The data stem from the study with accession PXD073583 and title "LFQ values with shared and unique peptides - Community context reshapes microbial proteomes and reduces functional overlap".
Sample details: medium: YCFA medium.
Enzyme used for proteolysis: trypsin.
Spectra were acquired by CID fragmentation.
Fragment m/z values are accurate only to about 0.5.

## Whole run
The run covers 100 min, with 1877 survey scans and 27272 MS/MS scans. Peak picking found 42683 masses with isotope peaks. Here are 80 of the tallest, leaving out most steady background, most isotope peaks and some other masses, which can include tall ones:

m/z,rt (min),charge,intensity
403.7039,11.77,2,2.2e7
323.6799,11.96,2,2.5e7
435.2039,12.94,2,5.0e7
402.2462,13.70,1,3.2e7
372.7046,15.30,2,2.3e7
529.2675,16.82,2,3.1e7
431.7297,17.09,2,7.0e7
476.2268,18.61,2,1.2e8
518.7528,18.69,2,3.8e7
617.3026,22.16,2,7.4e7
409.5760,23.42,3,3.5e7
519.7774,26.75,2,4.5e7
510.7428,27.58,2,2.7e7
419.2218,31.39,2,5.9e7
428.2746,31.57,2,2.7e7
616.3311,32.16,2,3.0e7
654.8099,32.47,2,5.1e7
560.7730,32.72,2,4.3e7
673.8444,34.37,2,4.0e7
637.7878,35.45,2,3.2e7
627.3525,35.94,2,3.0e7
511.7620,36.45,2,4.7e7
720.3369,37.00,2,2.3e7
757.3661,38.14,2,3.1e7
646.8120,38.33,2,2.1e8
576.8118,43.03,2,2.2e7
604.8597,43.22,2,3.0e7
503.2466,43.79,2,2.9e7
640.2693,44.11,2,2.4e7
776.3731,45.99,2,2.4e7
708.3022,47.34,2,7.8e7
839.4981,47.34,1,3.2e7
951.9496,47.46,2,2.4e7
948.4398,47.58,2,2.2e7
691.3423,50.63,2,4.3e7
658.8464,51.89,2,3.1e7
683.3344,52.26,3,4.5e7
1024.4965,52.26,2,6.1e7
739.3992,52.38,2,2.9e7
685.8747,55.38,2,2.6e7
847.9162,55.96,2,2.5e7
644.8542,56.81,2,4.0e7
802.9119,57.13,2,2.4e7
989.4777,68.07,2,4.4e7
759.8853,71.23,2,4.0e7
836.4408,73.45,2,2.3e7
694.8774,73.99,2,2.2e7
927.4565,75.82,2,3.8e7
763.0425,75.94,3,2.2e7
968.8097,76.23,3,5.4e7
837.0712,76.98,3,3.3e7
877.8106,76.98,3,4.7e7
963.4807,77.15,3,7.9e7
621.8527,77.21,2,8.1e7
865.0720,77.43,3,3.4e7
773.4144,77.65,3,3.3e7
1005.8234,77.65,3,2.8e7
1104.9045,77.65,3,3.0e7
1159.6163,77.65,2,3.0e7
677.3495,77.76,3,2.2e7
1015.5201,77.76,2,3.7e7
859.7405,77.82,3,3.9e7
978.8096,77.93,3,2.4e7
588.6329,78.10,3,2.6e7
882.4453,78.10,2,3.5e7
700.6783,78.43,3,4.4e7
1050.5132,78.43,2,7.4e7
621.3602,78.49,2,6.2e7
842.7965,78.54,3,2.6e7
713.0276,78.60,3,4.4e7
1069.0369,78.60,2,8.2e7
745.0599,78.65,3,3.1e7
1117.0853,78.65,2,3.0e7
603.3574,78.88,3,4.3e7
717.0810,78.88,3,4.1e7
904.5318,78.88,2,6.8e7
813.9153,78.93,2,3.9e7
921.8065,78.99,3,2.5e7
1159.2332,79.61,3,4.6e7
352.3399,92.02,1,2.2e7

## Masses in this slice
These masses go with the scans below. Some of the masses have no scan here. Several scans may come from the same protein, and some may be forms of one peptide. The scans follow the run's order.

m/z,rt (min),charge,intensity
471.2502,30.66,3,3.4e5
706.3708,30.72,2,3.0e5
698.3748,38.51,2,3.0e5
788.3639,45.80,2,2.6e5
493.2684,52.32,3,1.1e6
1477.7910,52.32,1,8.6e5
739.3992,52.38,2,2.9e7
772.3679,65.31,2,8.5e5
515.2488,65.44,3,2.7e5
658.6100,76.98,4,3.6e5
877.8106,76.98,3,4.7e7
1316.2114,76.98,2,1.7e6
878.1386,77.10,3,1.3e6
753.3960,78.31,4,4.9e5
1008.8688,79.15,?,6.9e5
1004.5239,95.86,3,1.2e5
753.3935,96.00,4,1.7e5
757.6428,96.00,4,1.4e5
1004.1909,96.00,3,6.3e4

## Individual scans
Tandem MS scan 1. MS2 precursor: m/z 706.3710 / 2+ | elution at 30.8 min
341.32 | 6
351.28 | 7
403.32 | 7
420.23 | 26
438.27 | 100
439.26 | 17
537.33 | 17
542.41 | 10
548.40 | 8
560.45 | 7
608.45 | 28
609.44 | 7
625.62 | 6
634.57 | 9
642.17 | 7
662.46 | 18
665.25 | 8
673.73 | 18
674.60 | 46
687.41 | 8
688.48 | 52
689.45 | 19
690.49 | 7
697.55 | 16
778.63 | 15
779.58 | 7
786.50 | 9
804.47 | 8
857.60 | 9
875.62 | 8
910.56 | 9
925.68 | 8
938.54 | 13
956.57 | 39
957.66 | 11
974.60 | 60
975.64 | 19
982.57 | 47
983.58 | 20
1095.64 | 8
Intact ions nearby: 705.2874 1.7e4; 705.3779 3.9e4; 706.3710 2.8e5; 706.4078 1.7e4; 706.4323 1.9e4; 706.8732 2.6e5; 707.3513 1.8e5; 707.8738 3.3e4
Annotated peaks:
y4 438.27
b11 974.60
y10 982.57
b11-H2O 956.57
y6 608.45
y4-H2O 420.23
y10 iso1 983.58
b11 iso1 975.64
y4 iso1 439.26
y5 537.33
precursor-H2O²⁺ 697.55
y8 778.63
b11-H2O iso1 957.66
b10-H2O 857.60
b9-H2O 786.50
y13²⁺ or b7 634.57
y11²⁺ 548.40
b10 875.62
b9 804.47
y11 1095.64
y9 925.68
y6 iso1 609.44
y8 iso1 779.58
y13-H2O²⁺ 625.62
y3 341.32
Peptide candidates:
#1 GSTAIGM(ox)GIAVPHGK (prob. 99%)
Source protein: PTS system, fructose-specific IIC component (SAMN02745229_00588, A0A1M5TQ28, Butyrivibrio fibrisolvens)

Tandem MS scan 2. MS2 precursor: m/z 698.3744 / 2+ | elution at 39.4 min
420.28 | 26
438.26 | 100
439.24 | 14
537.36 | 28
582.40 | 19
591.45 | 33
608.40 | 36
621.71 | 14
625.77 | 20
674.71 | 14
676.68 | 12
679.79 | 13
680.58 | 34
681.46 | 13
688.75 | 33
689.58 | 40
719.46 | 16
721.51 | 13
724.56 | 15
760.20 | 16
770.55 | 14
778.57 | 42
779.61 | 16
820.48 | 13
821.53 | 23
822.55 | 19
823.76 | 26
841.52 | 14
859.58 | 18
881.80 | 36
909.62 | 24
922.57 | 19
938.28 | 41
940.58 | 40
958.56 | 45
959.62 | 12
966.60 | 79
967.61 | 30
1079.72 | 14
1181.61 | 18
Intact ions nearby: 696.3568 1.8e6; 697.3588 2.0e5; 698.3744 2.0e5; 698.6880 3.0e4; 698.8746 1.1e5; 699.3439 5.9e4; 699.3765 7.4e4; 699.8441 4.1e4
Relative to scan 1, the neutral mass is about 15.99 Da lighter. The peaks in common include scan 1's y4, y5, y6 and y8. Shifted by that mass: that scan's b10 to 859.58, b11 to 958.56, y9 to 909.62, y10 to 966.60, y11 to 1079.72.
Annotated peaks:
y4 438.26
y10 966.60
b11 958.56
y8 778.57
b11-H2O 940.58
precursor-H2O²⁺ 689.58
y6 608.40
y10 iso1 967.61
y5 537.36
y4-H2O 420.28
y9 909.62
b10 859.58
y8 iso1 779.61
y4 iso1 439.24
y11 1079.72
b10-H2O 841.52
y7 721.51
b11 iso1 959.62
Peptide candidates:
#1 GSTAIGMGIAVPHGK (prob. 99%)
Source protein: PTS system, fructose-specific IIC component (SAMN02745229_00588, A0A1M5TQ28, Butyrivibrio fibrisolvens)

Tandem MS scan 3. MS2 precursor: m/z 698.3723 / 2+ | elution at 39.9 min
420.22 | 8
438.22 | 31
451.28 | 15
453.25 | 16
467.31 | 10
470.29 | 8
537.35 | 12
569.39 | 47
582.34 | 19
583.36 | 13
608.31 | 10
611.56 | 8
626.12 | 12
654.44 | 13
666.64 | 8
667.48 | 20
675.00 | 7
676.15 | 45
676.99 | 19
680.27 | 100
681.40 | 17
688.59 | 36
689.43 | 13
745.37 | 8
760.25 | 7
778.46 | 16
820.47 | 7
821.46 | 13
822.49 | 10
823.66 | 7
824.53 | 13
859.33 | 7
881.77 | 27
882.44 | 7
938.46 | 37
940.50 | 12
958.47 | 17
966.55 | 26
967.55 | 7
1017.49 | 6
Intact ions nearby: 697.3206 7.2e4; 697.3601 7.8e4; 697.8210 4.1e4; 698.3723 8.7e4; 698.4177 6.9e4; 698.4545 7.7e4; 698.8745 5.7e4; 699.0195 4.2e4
Same precursor as scan 2. Recurring here: scan 2's b10, b11, y4, y5, y6, y8 and y10.
Annotated peaks:
y4 438.22
y10 966.55
b11 958.47
y8 778.46
b11-H2O 940.50
y5 537.35
y6 608.31
y4-H2O 420.22
y10 iso1 967.55
b10 859.33
Peptide candidates:
#1 GSTAIGMGIAVPHGK (prob. 99%)
Source protein: PTS system, fructose-specific IIC component (SAMN02745229_00588, A0A1M5TQ28, Butyrivibrio fibrisolvens)

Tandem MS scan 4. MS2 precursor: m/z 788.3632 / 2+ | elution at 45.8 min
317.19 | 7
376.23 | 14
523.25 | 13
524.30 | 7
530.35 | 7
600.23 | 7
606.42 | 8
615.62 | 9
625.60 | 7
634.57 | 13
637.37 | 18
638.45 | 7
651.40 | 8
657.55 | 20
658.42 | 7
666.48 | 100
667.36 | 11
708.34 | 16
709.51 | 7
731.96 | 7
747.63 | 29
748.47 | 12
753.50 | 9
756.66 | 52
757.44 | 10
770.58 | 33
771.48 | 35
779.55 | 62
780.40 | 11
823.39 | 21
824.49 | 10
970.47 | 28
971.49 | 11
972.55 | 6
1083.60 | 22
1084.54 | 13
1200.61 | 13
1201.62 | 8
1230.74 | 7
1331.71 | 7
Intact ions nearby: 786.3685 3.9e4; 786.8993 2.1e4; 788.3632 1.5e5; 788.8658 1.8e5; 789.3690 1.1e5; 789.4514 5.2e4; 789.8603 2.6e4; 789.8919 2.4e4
Annotated peaks:
y11²⁺ 666.48
precursor-H2O²⁺ 779.55
y8 970.47
y9 1083.60
y7 823.39
y11-H2O²⁺ 657.55
y5 637.37
y6 708.34
y3 376.23
y4 523.25
b10 1200.61
y9 iso1 1084.54
y8 iso1 971.49
y7 iso1 824.49
b6 753.50
b5 606.42
b10 iso1 1201.62
y12²⁺ 731.96
y6 iso1 709.51
y10 1230.74
y11 1331.71
y5 iso1 638.45
Peptide candidates:
#1 LMTM(ox)LM(ox)DANFTQK (prob. 99%)
Source protein: PTS system, fructose-specific IIC component (SAMN02745229_00588, A0A1M5TQ28, Butyrivibrio fibrisolvens)

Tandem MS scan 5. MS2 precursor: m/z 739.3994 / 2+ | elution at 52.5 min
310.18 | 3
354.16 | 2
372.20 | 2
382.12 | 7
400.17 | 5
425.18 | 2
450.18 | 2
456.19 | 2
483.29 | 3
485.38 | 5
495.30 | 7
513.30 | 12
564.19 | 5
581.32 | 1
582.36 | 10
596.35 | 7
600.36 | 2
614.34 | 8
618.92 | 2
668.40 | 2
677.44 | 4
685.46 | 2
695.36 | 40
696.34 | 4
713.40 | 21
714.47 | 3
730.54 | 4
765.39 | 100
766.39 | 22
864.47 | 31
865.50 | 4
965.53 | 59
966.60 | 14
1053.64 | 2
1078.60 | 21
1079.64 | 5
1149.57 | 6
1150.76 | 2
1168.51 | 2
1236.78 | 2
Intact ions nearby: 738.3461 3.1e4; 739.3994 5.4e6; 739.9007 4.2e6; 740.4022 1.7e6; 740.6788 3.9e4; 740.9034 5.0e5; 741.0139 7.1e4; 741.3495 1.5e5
Annotated peaks:
y7 765.39
y9 965.53
b8-H2O 695.36
y8 864.47
y7 iso1 766.39
y10 1078.60
b8 713.40
y9 iso1 966.60
b6 513.30
b7 614.34
b6-H2O 495.30
b7-H2O 596.35
b5-H2O 382.12
y11 1149.57
b5 400.17
y5-NH3 564.19
a6 485.38
y10 iso1 1079.64
precursor-H2O²⁺ 730.54
b8-H2O iso1 696.34
y8 iso1 865.50
y9²⁺ 483.29
b8 iso1 714.47
y2 310.18
a5 372.20
y6 668.40
y12 1236.78
a8 685.46
b13 1168.51
y3 425.18
b12 1053.64
y5 581.32
Peptide candidates:
#1 AGLSAITVPSGVDYK (prob. 99%)
Source protein: PTS system, fructose-specific IIC component (SAMN02745229_00588, A0A1M5TQ28, Butyrivibrio fibrisolvens)

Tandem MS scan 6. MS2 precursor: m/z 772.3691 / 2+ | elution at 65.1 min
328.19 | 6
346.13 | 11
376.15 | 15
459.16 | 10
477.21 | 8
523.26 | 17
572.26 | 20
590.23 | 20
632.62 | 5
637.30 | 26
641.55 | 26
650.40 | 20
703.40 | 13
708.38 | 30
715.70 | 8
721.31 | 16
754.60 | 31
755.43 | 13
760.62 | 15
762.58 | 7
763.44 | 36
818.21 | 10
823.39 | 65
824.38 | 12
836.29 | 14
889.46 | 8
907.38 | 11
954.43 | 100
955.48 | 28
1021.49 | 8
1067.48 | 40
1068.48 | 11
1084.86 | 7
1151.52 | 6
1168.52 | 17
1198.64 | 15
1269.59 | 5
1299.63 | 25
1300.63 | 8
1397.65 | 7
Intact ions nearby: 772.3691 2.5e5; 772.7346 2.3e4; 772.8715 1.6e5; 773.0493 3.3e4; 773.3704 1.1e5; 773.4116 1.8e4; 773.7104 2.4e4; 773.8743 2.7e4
Compared with scan 4, this peptide measures about 31.99 Da lighter. Shared peaks include that scan's y3, y4, y5, y6 and y7. Shifted by that mass, divided by the ion's charge: that scan's b6 to 721.31, b10 to 1168.52, y10 to 1198.64, y11 to 1299.63, y11²⁺ to 650.40.
Annotated peaks:
y8 954.43
y7 823.39
y9 1067.48
precursor-H2O²⁺ 763.44
y6 708.38
y8 iso1 955.48
y5 637.30
y11 1299.63
y11²⁺ 650.40
b5-H2O 572.26
b5 590.23
y4 523.26
b10 1168.52
b6 721.31
y3 376.15
y10 1198.64
b7 836.29
b6-H2O 703.40
y7 iso1 824.38
b8 907.38
y9 iso1 1068.48
b3 346.13
b4-H2O 459.16
b8-H2O 889.46
b9 1021.49
y12²⁺ 715.70
b4 477.21
y11 iso1 1300.63
b12 1397.65
b10-NH3 1151.52
b3-H2O 328.19
b11 1269.59
Peptide candidates:
#1 LMTMLMDANFTQK (prob. 99%)
Source protein: PTS system, fructose-specific IIC component (SAMN02745229_00588, A0A1M5TQ28, Butyrivibrio fibrisolvens)

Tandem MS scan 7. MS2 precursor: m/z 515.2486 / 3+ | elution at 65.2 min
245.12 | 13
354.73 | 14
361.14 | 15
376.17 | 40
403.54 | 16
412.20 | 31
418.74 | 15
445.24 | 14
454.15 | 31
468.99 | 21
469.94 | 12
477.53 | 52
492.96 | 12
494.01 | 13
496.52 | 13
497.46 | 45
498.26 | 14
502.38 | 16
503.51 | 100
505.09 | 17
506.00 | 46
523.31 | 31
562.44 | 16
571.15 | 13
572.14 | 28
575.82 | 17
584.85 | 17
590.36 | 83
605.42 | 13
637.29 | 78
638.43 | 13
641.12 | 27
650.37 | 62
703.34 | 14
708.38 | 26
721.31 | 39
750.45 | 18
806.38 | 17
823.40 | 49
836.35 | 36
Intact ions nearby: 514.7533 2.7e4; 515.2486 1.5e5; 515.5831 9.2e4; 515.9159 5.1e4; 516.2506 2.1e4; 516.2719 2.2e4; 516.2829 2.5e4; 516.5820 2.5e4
Same neutral mass as scan 6, at another charge and at about the same time. Recurring here: scan 6's b6, b7, y3, y4, y5, y6, y7 and y11²⁺.
Annotated peaks:
b5 590.36
y5 637.29
y11²⁺ 650.37
y8²⁺ 477.53
y7 823.40
y3 376.17
b6 721.31
b7 836.35
b8²⁺ 454.15
y7²⁺ 412.20
y4 523.31
y6 708.38
y7-NH3 806.38
b10²⁺ 584.85
b10-H2O²⁺ 575.82
b9-H2O²⁺ 502.38
b6²⁺ 361.14
b7²⁺ 418.74
b8-H2O²⁺ 445.24
b6-H2O 703.34
y6²⁺ 354.73
b2 245.12
y5 iso1 638.43
Peptide candidates:
#1 LMTMLMDANFTQK (prob. 99%)
Source protein: PTS system, fructose-specific IIC component (SAMN02745229_00588, A0A1M5TQ28, Butyrivibrio fibrisolvens)

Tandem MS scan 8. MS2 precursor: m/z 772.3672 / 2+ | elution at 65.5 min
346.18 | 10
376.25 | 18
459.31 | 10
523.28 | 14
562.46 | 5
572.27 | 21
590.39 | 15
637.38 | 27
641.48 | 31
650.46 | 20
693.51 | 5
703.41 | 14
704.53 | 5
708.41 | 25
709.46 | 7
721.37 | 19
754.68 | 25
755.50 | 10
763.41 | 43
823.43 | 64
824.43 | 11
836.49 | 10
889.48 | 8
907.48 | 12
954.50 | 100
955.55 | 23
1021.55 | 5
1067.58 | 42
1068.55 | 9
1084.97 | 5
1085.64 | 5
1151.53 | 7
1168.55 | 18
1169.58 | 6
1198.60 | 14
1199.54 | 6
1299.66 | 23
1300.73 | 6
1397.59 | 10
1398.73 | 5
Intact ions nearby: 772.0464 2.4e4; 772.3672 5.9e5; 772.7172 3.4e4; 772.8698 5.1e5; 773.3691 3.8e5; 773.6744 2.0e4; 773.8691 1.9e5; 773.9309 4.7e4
Same precursor as scan 6 and at about the same time. Shared peaks include scan 6's y5, y6, y7, y8, y9, y10, y11 and y11²⁺.
Annotated peaks:
y8 954.50
y7 823.43
precursor-H2O²⁺ 763.41
y9 1067.58
y11-H2O²⁺ 641.48
y5 637.38
y6 708.41
y8 iso1 955.55
y11 1299.66
b5-H2O 572.27
y11²⁺ 650.46
b6 721.37
b10 1168.55
y3 376.25
b5 590.39
y10 1198.60
b6-H2O 703.41
y4 523.28
b8 907.48
y7 iso1 824.43
b4-H2O 459.31
b3 346.18
b7 836.49
b12 1397.59
y9 iso1 1068.55
b8-H2O 889.48
b10-NH3 1151.53
y6 iso1 709.46
y11 iso1 1300.73
b10 iso1 1169.58
y10 iso1 1199.54
b12 iso1 1398.73
b6-H2O iso1 704.53
b9 1021.55
a5 562.46
a6 693.51
Peptide candidates:
#1 LMTMLMDANFTQK (prob. 99%)
Source protein: PTS system, fructose-specific IIC component (SAMN02745229_00588, A0A1M5TQ28, Butyrivibrio fibrisolvens)

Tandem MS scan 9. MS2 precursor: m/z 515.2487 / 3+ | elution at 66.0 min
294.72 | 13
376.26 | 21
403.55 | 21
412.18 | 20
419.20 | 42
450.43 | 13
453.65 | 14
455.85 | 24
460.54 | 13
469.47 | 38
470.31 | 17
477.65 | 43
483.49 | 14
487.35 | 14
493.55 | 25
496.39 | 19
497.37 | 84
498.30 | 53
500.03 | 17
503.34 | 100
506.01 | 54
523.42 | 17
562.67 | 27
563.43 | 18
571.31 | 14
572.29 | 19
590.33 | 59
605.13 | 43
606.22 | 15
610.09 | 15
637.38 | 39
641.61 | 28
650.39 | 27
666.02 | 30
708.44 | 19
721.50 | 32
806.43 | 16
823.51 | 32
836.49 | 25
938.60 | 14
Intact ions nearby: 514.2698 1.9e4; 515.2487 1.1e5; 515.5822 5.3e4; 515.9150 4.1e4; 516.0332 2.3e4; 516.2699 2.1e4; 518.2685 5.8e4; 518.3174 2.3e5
Same precursor as scan 7. Recurring here: scan 7's y3, y4, y5, y6, y7, y7²⁺, y8²⁺ and y11²⁺.
Annotated peaks:
b5 590.33
y8²⁺ 477.65
y5 637.38
b6 721.50
y7 823.51
y11²⁺ 650.39
b7 836.49
y3 376.26
y7²⁺ 412.18
y6 708.44
b5-H2O 572.29
y4 523.42
y7-NH3 806.43
Peptide candidates:
#1 LMTMLMDANFTQK (prob. 99%)
Source protein: PTS system, fructose-specific IIC component (SAMN02745229_00588, A0A1M5TQ28, Butyrivibrio fibrisolvens)

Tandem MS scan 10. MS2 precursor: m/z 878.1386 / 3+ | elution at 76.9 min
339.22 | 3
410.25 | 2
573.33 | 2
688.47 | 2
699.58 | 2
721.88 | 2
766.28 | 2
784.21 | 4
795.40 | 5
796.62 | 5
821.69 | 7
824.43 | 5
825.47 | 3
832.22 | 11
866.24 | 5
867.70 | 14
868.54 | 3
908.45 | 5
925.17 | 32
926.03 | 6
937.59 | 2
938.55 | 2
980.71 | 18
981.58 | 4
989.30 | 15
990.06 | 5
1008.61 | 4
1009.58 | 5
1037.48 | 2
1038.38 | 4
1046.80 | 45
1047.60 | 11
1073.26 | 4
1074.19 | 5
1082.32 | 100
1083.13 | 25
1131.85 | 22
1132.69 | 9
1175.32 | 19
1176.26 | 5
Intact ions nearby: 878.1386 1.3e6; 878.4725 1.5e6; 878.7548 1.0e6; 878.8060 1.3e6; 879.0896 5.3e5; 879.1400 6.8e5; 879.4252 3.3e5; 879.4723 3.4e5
Annotated peaks:
y21²⁺ 1082.32
y20²⁺ 1046.80
y18²⁺ 925.17
y22²⁺ 1131.85
y23²⁺ 1175.32
y19²⁺ 989.30
y17²⁺ 867.70
y16²⁺ 832.22
y10 1009.58
y9 938.55
b14²⁺ 699.58
y6 573.33
y7 688.47
Peptide candidates:
#1 LGLSVADQNAAIDELIALHN(deam)AAGNLK (prob. 60%)
#2 LGLSVADQN(deam)AAIDELIALHNAAGNLK (prob. 20%)
#3 LGLSVADQNAAIDELIALHNAAGN(deam)LK (prob. 10%)
These differ only in where the modification sits.
Source protein: PTS system, fructose-specific IIC component (SAMN02745229_00588, A0A1M5TQ28, Butyrivibrio fibrisolvens)

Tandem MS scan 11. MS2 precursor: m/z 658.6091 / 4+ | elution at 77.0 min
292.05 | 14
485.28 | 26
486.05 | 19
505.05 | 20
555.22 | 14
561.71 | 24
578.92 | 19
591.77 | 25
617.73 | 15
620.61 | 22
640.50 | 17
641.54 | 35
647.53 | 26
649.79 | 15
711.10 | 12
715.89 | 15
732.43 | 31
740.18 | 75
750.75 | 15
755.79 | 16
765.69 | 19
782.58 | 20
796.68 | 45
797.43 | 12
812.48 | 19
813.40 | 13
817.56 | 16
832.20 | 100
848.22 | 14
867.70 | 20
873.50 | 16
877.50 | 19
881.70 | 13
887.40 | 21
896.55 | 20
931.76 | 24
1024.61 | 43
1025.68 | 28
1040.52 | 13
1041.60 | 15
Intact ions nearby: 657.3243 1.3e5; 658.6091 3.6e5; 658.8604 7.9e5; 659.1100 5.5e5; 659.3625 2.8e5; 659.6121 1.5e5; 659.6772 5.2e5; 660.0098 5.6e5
Annotated peaks:
y16²⁺ 832.20
y14²⁺ 740.18
y15²⁺ 796.68
y5-NH3 or b10²⁺ 485.28
y10²⁺ 505.05
y17²⁺ 867.70
y17³⁺ 578.92
b16²⁺ 812.48
b15²⁺ 755.79
y16³⁺ or y6-H2O 555.22
b17²⁺ 848.22
b11 1040.52
Peptide candidates:
#1 LGLSVADQNAAIDELIALHNAAGNLK (prob. 90%)
Source protein: PTS system, fructose-specific IIC component (SAMN02745229_00588, A0A1M5TQ28, Butyrivibrio fibrisolvens)

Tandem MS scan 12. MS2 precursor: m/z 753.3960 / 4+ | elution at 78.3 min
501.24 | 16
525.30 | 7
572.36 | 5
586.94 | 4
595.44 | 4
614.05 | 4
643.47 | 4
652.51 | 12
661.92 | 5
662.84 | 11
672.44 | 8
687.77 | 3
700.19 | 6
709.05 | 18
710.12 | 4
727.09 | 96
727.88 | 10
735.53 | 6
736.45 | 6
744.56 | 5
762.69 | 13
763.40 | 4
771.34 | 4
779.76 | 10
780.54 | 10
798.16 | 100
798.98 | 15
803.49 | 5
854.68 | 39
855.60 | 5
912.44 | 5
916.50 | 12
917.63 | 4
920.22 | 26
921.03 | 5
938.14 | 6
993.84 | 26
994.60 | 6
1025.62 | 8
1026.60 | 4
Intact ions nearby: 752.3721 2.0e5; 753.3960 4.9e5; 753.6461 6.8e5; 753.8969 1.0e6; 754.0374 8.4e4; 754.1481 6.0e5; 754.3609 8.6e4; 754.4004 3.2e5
Annotated peaks:
y16²⁺ 798.16
y14²⁺ 727.09
y17²⁺ 854.68
y19²⁺ 993.84
y18²⁺ 920.22
b13²⁺ 709.05
b5 501.24
y15²⁺ 762.69
b12²⁺ 652.51
y19³⁺ 662.84
b15²⁺ 779.76
b10 1025.62
b9 912.44
b14²⁺ 744.56
b10 iso1 1026.60
Peptide candidates:
#1 SLDGKPSNLLFMIAAPDGAADTHLEVLSK (prob. 90%)
Source protein: PTS system, fructose-specific IIC component (SAMN02745229_00588, A0A1M5TQ28, Butyrivibrio fibrisolvens)

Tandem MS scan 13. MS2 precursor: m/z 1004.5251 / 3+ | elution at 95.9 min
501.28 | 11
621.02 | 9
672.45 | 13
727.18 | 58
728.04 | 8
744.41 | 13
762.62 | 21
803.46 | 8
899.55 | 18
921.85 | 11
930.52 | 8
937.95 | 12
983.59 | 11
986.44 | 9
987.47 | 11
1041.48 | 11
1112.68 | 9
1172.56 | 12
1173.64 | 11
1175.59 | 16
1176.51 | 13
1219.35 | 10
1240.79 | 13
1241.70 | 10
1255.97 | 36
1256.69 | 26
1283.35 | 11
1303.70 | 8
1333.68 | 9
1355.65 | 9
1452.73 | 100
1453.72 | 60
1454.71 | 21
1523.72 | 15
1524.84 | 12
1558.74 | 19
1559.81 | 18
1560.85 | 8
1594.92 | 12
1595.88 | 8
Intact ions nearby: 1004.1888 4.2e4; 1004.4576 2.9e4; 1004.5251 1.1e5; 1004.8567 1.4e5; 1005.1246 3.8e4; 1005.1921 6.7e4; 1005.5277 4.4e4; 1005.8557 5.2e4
Annotated peaks:
y14 1452.73
y14 iso1 1453.72
y14²⁺ 727.18
y24²⁺ 1255.97
y15²⁺ 762.62
b15 1558.74
b15 iso1 1559.81
y15 1523.72
b14²⁺ 744.41
y12 1240.79
y16 1594.92
b11 1172.56
y15 iso1 1524.84
b5 501.28
b25²⁺ 1283.35
b11 iso1 1173.64
y9 1041.48
y12 iso1 1241.70
y13 1355.65
y12²⁺ 621.02
y10 1112.68
b12 1303.70
y16 iso1 1595.88
Peptide candidates:
#1 SLDGKPSNLLFMIAAPDGAADTHLEVLSK selected as M+1 (prob. 90%)
Source protein: PTS system, fructose-specific IIC component (SAMN02745229_00588, A0A1M5TQ28, Butyrivibrio fibrisolvens)

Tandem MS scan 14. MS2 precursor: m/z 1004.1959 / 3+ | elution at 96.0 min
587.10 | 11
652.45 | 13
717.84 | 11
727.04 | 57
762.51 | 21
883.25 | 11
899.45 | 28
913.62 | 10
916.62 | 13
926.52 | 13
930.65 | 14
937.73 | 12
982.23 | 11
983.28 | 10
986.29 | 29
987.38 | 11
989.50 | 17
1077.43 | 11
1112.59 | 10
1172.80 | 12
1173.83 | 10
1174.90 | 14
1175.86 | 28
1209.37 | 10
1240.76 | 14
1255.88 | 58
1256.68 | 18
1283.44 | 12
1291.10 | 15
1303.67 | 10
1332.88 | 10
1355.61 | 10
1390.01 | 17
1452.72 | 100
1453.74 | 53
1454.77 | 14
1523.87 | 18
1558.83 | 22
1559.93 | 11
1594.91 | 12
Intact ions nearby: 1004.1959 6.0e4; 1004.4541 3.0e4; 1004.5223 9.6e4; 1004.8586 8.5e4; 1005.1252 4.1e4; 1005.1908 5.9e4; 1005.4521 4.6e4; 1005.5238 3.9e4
Same neutral mass as scan 12, at another charge, but 18 min later. Recurring here: that scan's b12²⁺, y14²⁺ and y15²⁺.
Annotated peaks:
y14 1452.72
y24²⁺ 1255.88
y14²⁺ 727.04
y14 iso1 1453.74
y26³⁺ 899.45
b15 1558.83
y15²⁺ 762.51
y15 1523.87
y12 1240.76
b12²⁺ 652.45
y8 926.52
y27³⁺ 937.73
b11 1172.80
b25²⁺ 1283.44
y16 1594.91
b15 iso1 1559.93
b11²⁺ 587.10
y13 1355.61
b12 1303.67
b11 iso1 1173.83
y10 1112.59
b26²⁺ 1332.88
Peptide candidates:
#1 SLDGKPSNLLFMIAAPDGAADTHLEVLSK (prob. 90%)
Source protein: PTS system, fructose-specific IIC component (SAMN02745229_00588, A0A1M5TQ28, Butyrivibrio fibrisolvens)

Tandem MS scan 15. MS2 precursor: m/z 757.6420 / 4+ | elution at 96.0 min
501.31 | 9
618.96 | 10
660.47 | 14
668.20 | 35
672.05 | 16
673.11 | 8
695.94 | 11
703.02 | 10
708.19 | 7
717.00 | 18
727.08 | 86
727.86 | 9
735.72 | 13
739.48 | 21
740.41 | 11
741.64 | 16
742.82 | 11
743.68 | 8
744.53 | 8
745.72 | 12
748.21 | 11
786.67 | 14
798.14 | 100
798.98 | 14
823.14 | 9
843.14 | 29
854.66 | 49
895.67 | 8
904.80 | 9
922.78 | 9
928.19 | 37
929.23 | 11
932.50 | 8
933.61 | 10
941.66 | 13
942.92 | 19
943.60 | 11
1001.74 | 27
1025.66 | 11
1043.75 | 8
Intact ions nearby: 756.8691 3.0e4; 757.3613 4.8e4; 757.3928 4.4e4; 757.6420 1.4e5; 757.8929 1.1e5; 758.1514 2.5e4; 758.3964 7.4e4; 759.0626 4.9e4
Annotated peaks:
y16²⁺ 798.14
y14²⁺ 727.08
y17²⁺ 854.66
y18²⁺ 928.19
y19³⁺ 668.20
y19²⁺ 1001.74
b13²⁺ 717.00
b12²⁺ 660.47
b10 1025.66
y26³⁺ 904.80
b18²⁺ 922.78
b5 501.31
Peptide candidates:
#1 SLDGKPSNLLFM(ox)IAAPDGAADTHLEVLSK selected as M+1 (prob. 90%)
Source protein: PTS system, fructose-specific IIC component (SAMN02745229_00588, A0A1M5TQ28, Butyrivibrio fibrisolvens)

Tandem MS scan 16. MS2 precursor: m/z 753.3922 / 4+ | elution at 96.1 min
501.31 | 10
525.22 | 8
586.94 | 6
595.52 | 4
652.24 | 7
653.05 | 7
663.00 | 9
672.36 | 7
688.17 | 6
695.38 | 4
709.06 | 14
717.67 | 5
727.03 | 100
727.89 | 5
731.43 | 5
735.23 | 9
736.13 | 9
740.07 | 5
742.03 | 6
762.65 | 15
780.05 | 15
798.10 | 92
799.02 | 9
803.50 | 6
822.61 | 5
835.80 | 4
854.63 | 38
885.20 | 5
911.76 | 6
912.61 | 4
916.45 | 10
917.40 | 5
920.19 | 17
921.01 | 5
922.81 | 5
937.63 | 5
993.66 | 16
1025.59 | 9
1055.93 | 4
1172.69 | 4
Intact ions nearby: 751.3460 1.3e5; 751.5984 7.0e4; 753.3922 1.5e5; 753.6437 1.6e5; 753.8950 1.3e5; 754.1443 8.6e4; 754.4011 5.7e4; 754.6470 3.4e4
Same precursor as scan 12, but 18 min later. The peaks in common include scan 12's b15²⁺, y14²⁺, y15²⁺, y16²⁺, y17²⁺, y18²⁺, y19²⁺ and y19³⁺.
Annotated peaks:
y14²⁺ 727.03
y16²⁺ 798.10
y17²⁺ 854.63
y18²⁺ 920.19
y19²⁺ 993.66
y15²⁺ 762.65
b15²⁺ 780.05
b13²⁺ 709.06
b5 501.31
b10 1025.59
y19³⁺ 663.00
b14-H2O²⁺ 735.23
b12²⁺ 652.24
b11²⁺ 586.94
b11 1172.69
Peptide candidates:
#1 SLDGKPSNLLFMIAAPDGAADTHLEVLSK (prob. 90%)
Source protein: PTS system, fructose-specific IIC component (SAMN02745229_00588, A0A1M5TQ28, Butyrivibrio fibrisolvens)

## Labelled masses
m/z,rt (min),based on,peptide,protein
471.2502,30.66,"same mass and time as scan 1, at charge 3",GSTAIGM(ox)GIAVPHGK,"PTS system, fructose-specific IIC component (A0A1M5TQ28)"
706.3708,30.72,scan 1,GSTAIGM(ox)GIAVPHGK,"PTS system, fructose-specific IIC component (A0A1M5TQ28)"
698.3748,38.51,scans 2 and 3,GSTAIGMGIAVPHGK,"PTS system, fructose-specific IIC component (A0A1M5TQ28)"
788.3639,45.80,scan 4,LMTM(ox)LM(ox)DANFTQK,"PTS system, fructose-specific IIC component (A0A1M5TQ28)"
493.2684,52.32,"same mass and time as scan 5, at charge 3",AGLSAITVPSGVDYK,"PTS system, fructose-specific IIC component (A0A1M5TQ28)"
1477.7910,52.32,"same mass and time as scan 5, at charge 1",AGLSAITVPSGVDYK,"PTS system, fructose-specific IIC component (A0A1M5TQ28)"
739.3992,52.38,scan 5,AGLSAITVPSGVDYK,"PTS system, fructose-specific IIC component (A0A1M5TQ28)"
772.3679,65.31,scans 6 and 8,LMTMLMDANFTQK,"PTS system, fructose-specific IIC component (A0A1M5TQ28)"
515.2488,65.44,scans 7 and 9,LMTMLMDANFTQK,"PTS system, fructose-specific IIC component (A0A1M5TQ28)"
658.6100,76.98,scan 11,LGLSVADQNAAIDELIALHNAAGNLK,"PTS system, fructose-specific IIC component (A0A1M5TQ28)"
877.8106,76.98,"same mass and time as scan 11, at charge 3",LGLSVADQNAAIDELIALHNAAGNLK,"PTS system, fructose-specific IIC component (A0A1M5TQ28)"
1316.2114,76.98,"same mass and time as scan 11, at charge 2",LGLSVADQNAAIDELIALHNAAGNLK,"PTS system, fructose-specific IIC component (A0A1M5TQ28)"
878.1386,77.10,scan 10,LGLSVADQNAAIDELIALHN(deam)AAGNLK (site uncertain),"PTS system, fructose-specific IIC component (A0A1M5TQ28)"
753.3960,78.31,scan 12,SLDGKPSNLLFMIAAPDGAADTHLEVLSK,"PTS system, fructose-specific IIC component (A0A1M5TQ28)"
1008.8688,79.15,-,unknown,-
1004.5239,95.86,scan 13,SLDGKPSNLLFMIAAPDGAADTHLEVLSK selected as M+1,"PTS system, fructose-specific IIC component (A0A1M5TQ28)"
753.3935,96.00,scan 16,SLDGKPSNLLFMIAAPDGAADTHLEVLSK,"PTS system, fructose-specific IIC component (A0A1M5TQ28)"
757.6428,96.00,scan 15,SLDGKPSNLLFM(ox)IAAPDGAADTHLEVLSK selected as M+1,"PTS system, fructose-specific IIC component (A0A1M5TQ28)"
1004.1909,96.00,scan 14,SLDGKPSNLLFMIAAPDGAADTHLEVLSK,"PTS system, fructose-specific IIC component (A0A1M5TQ28)"

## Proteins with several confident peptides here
- Scans 1, 2, 3, 4, 5, 6, 7, 8, 9, 10, 11, 12, 13, 14, 15 and 16: 5 peptides of PTS system, fructose-specific IIC component (SAMN02745229_00588, A0A1M5TQ28, Butyrivibrio fibrisolvens). These scans cover residues 14-39, 55-69 and 76-132 of its 689 residues.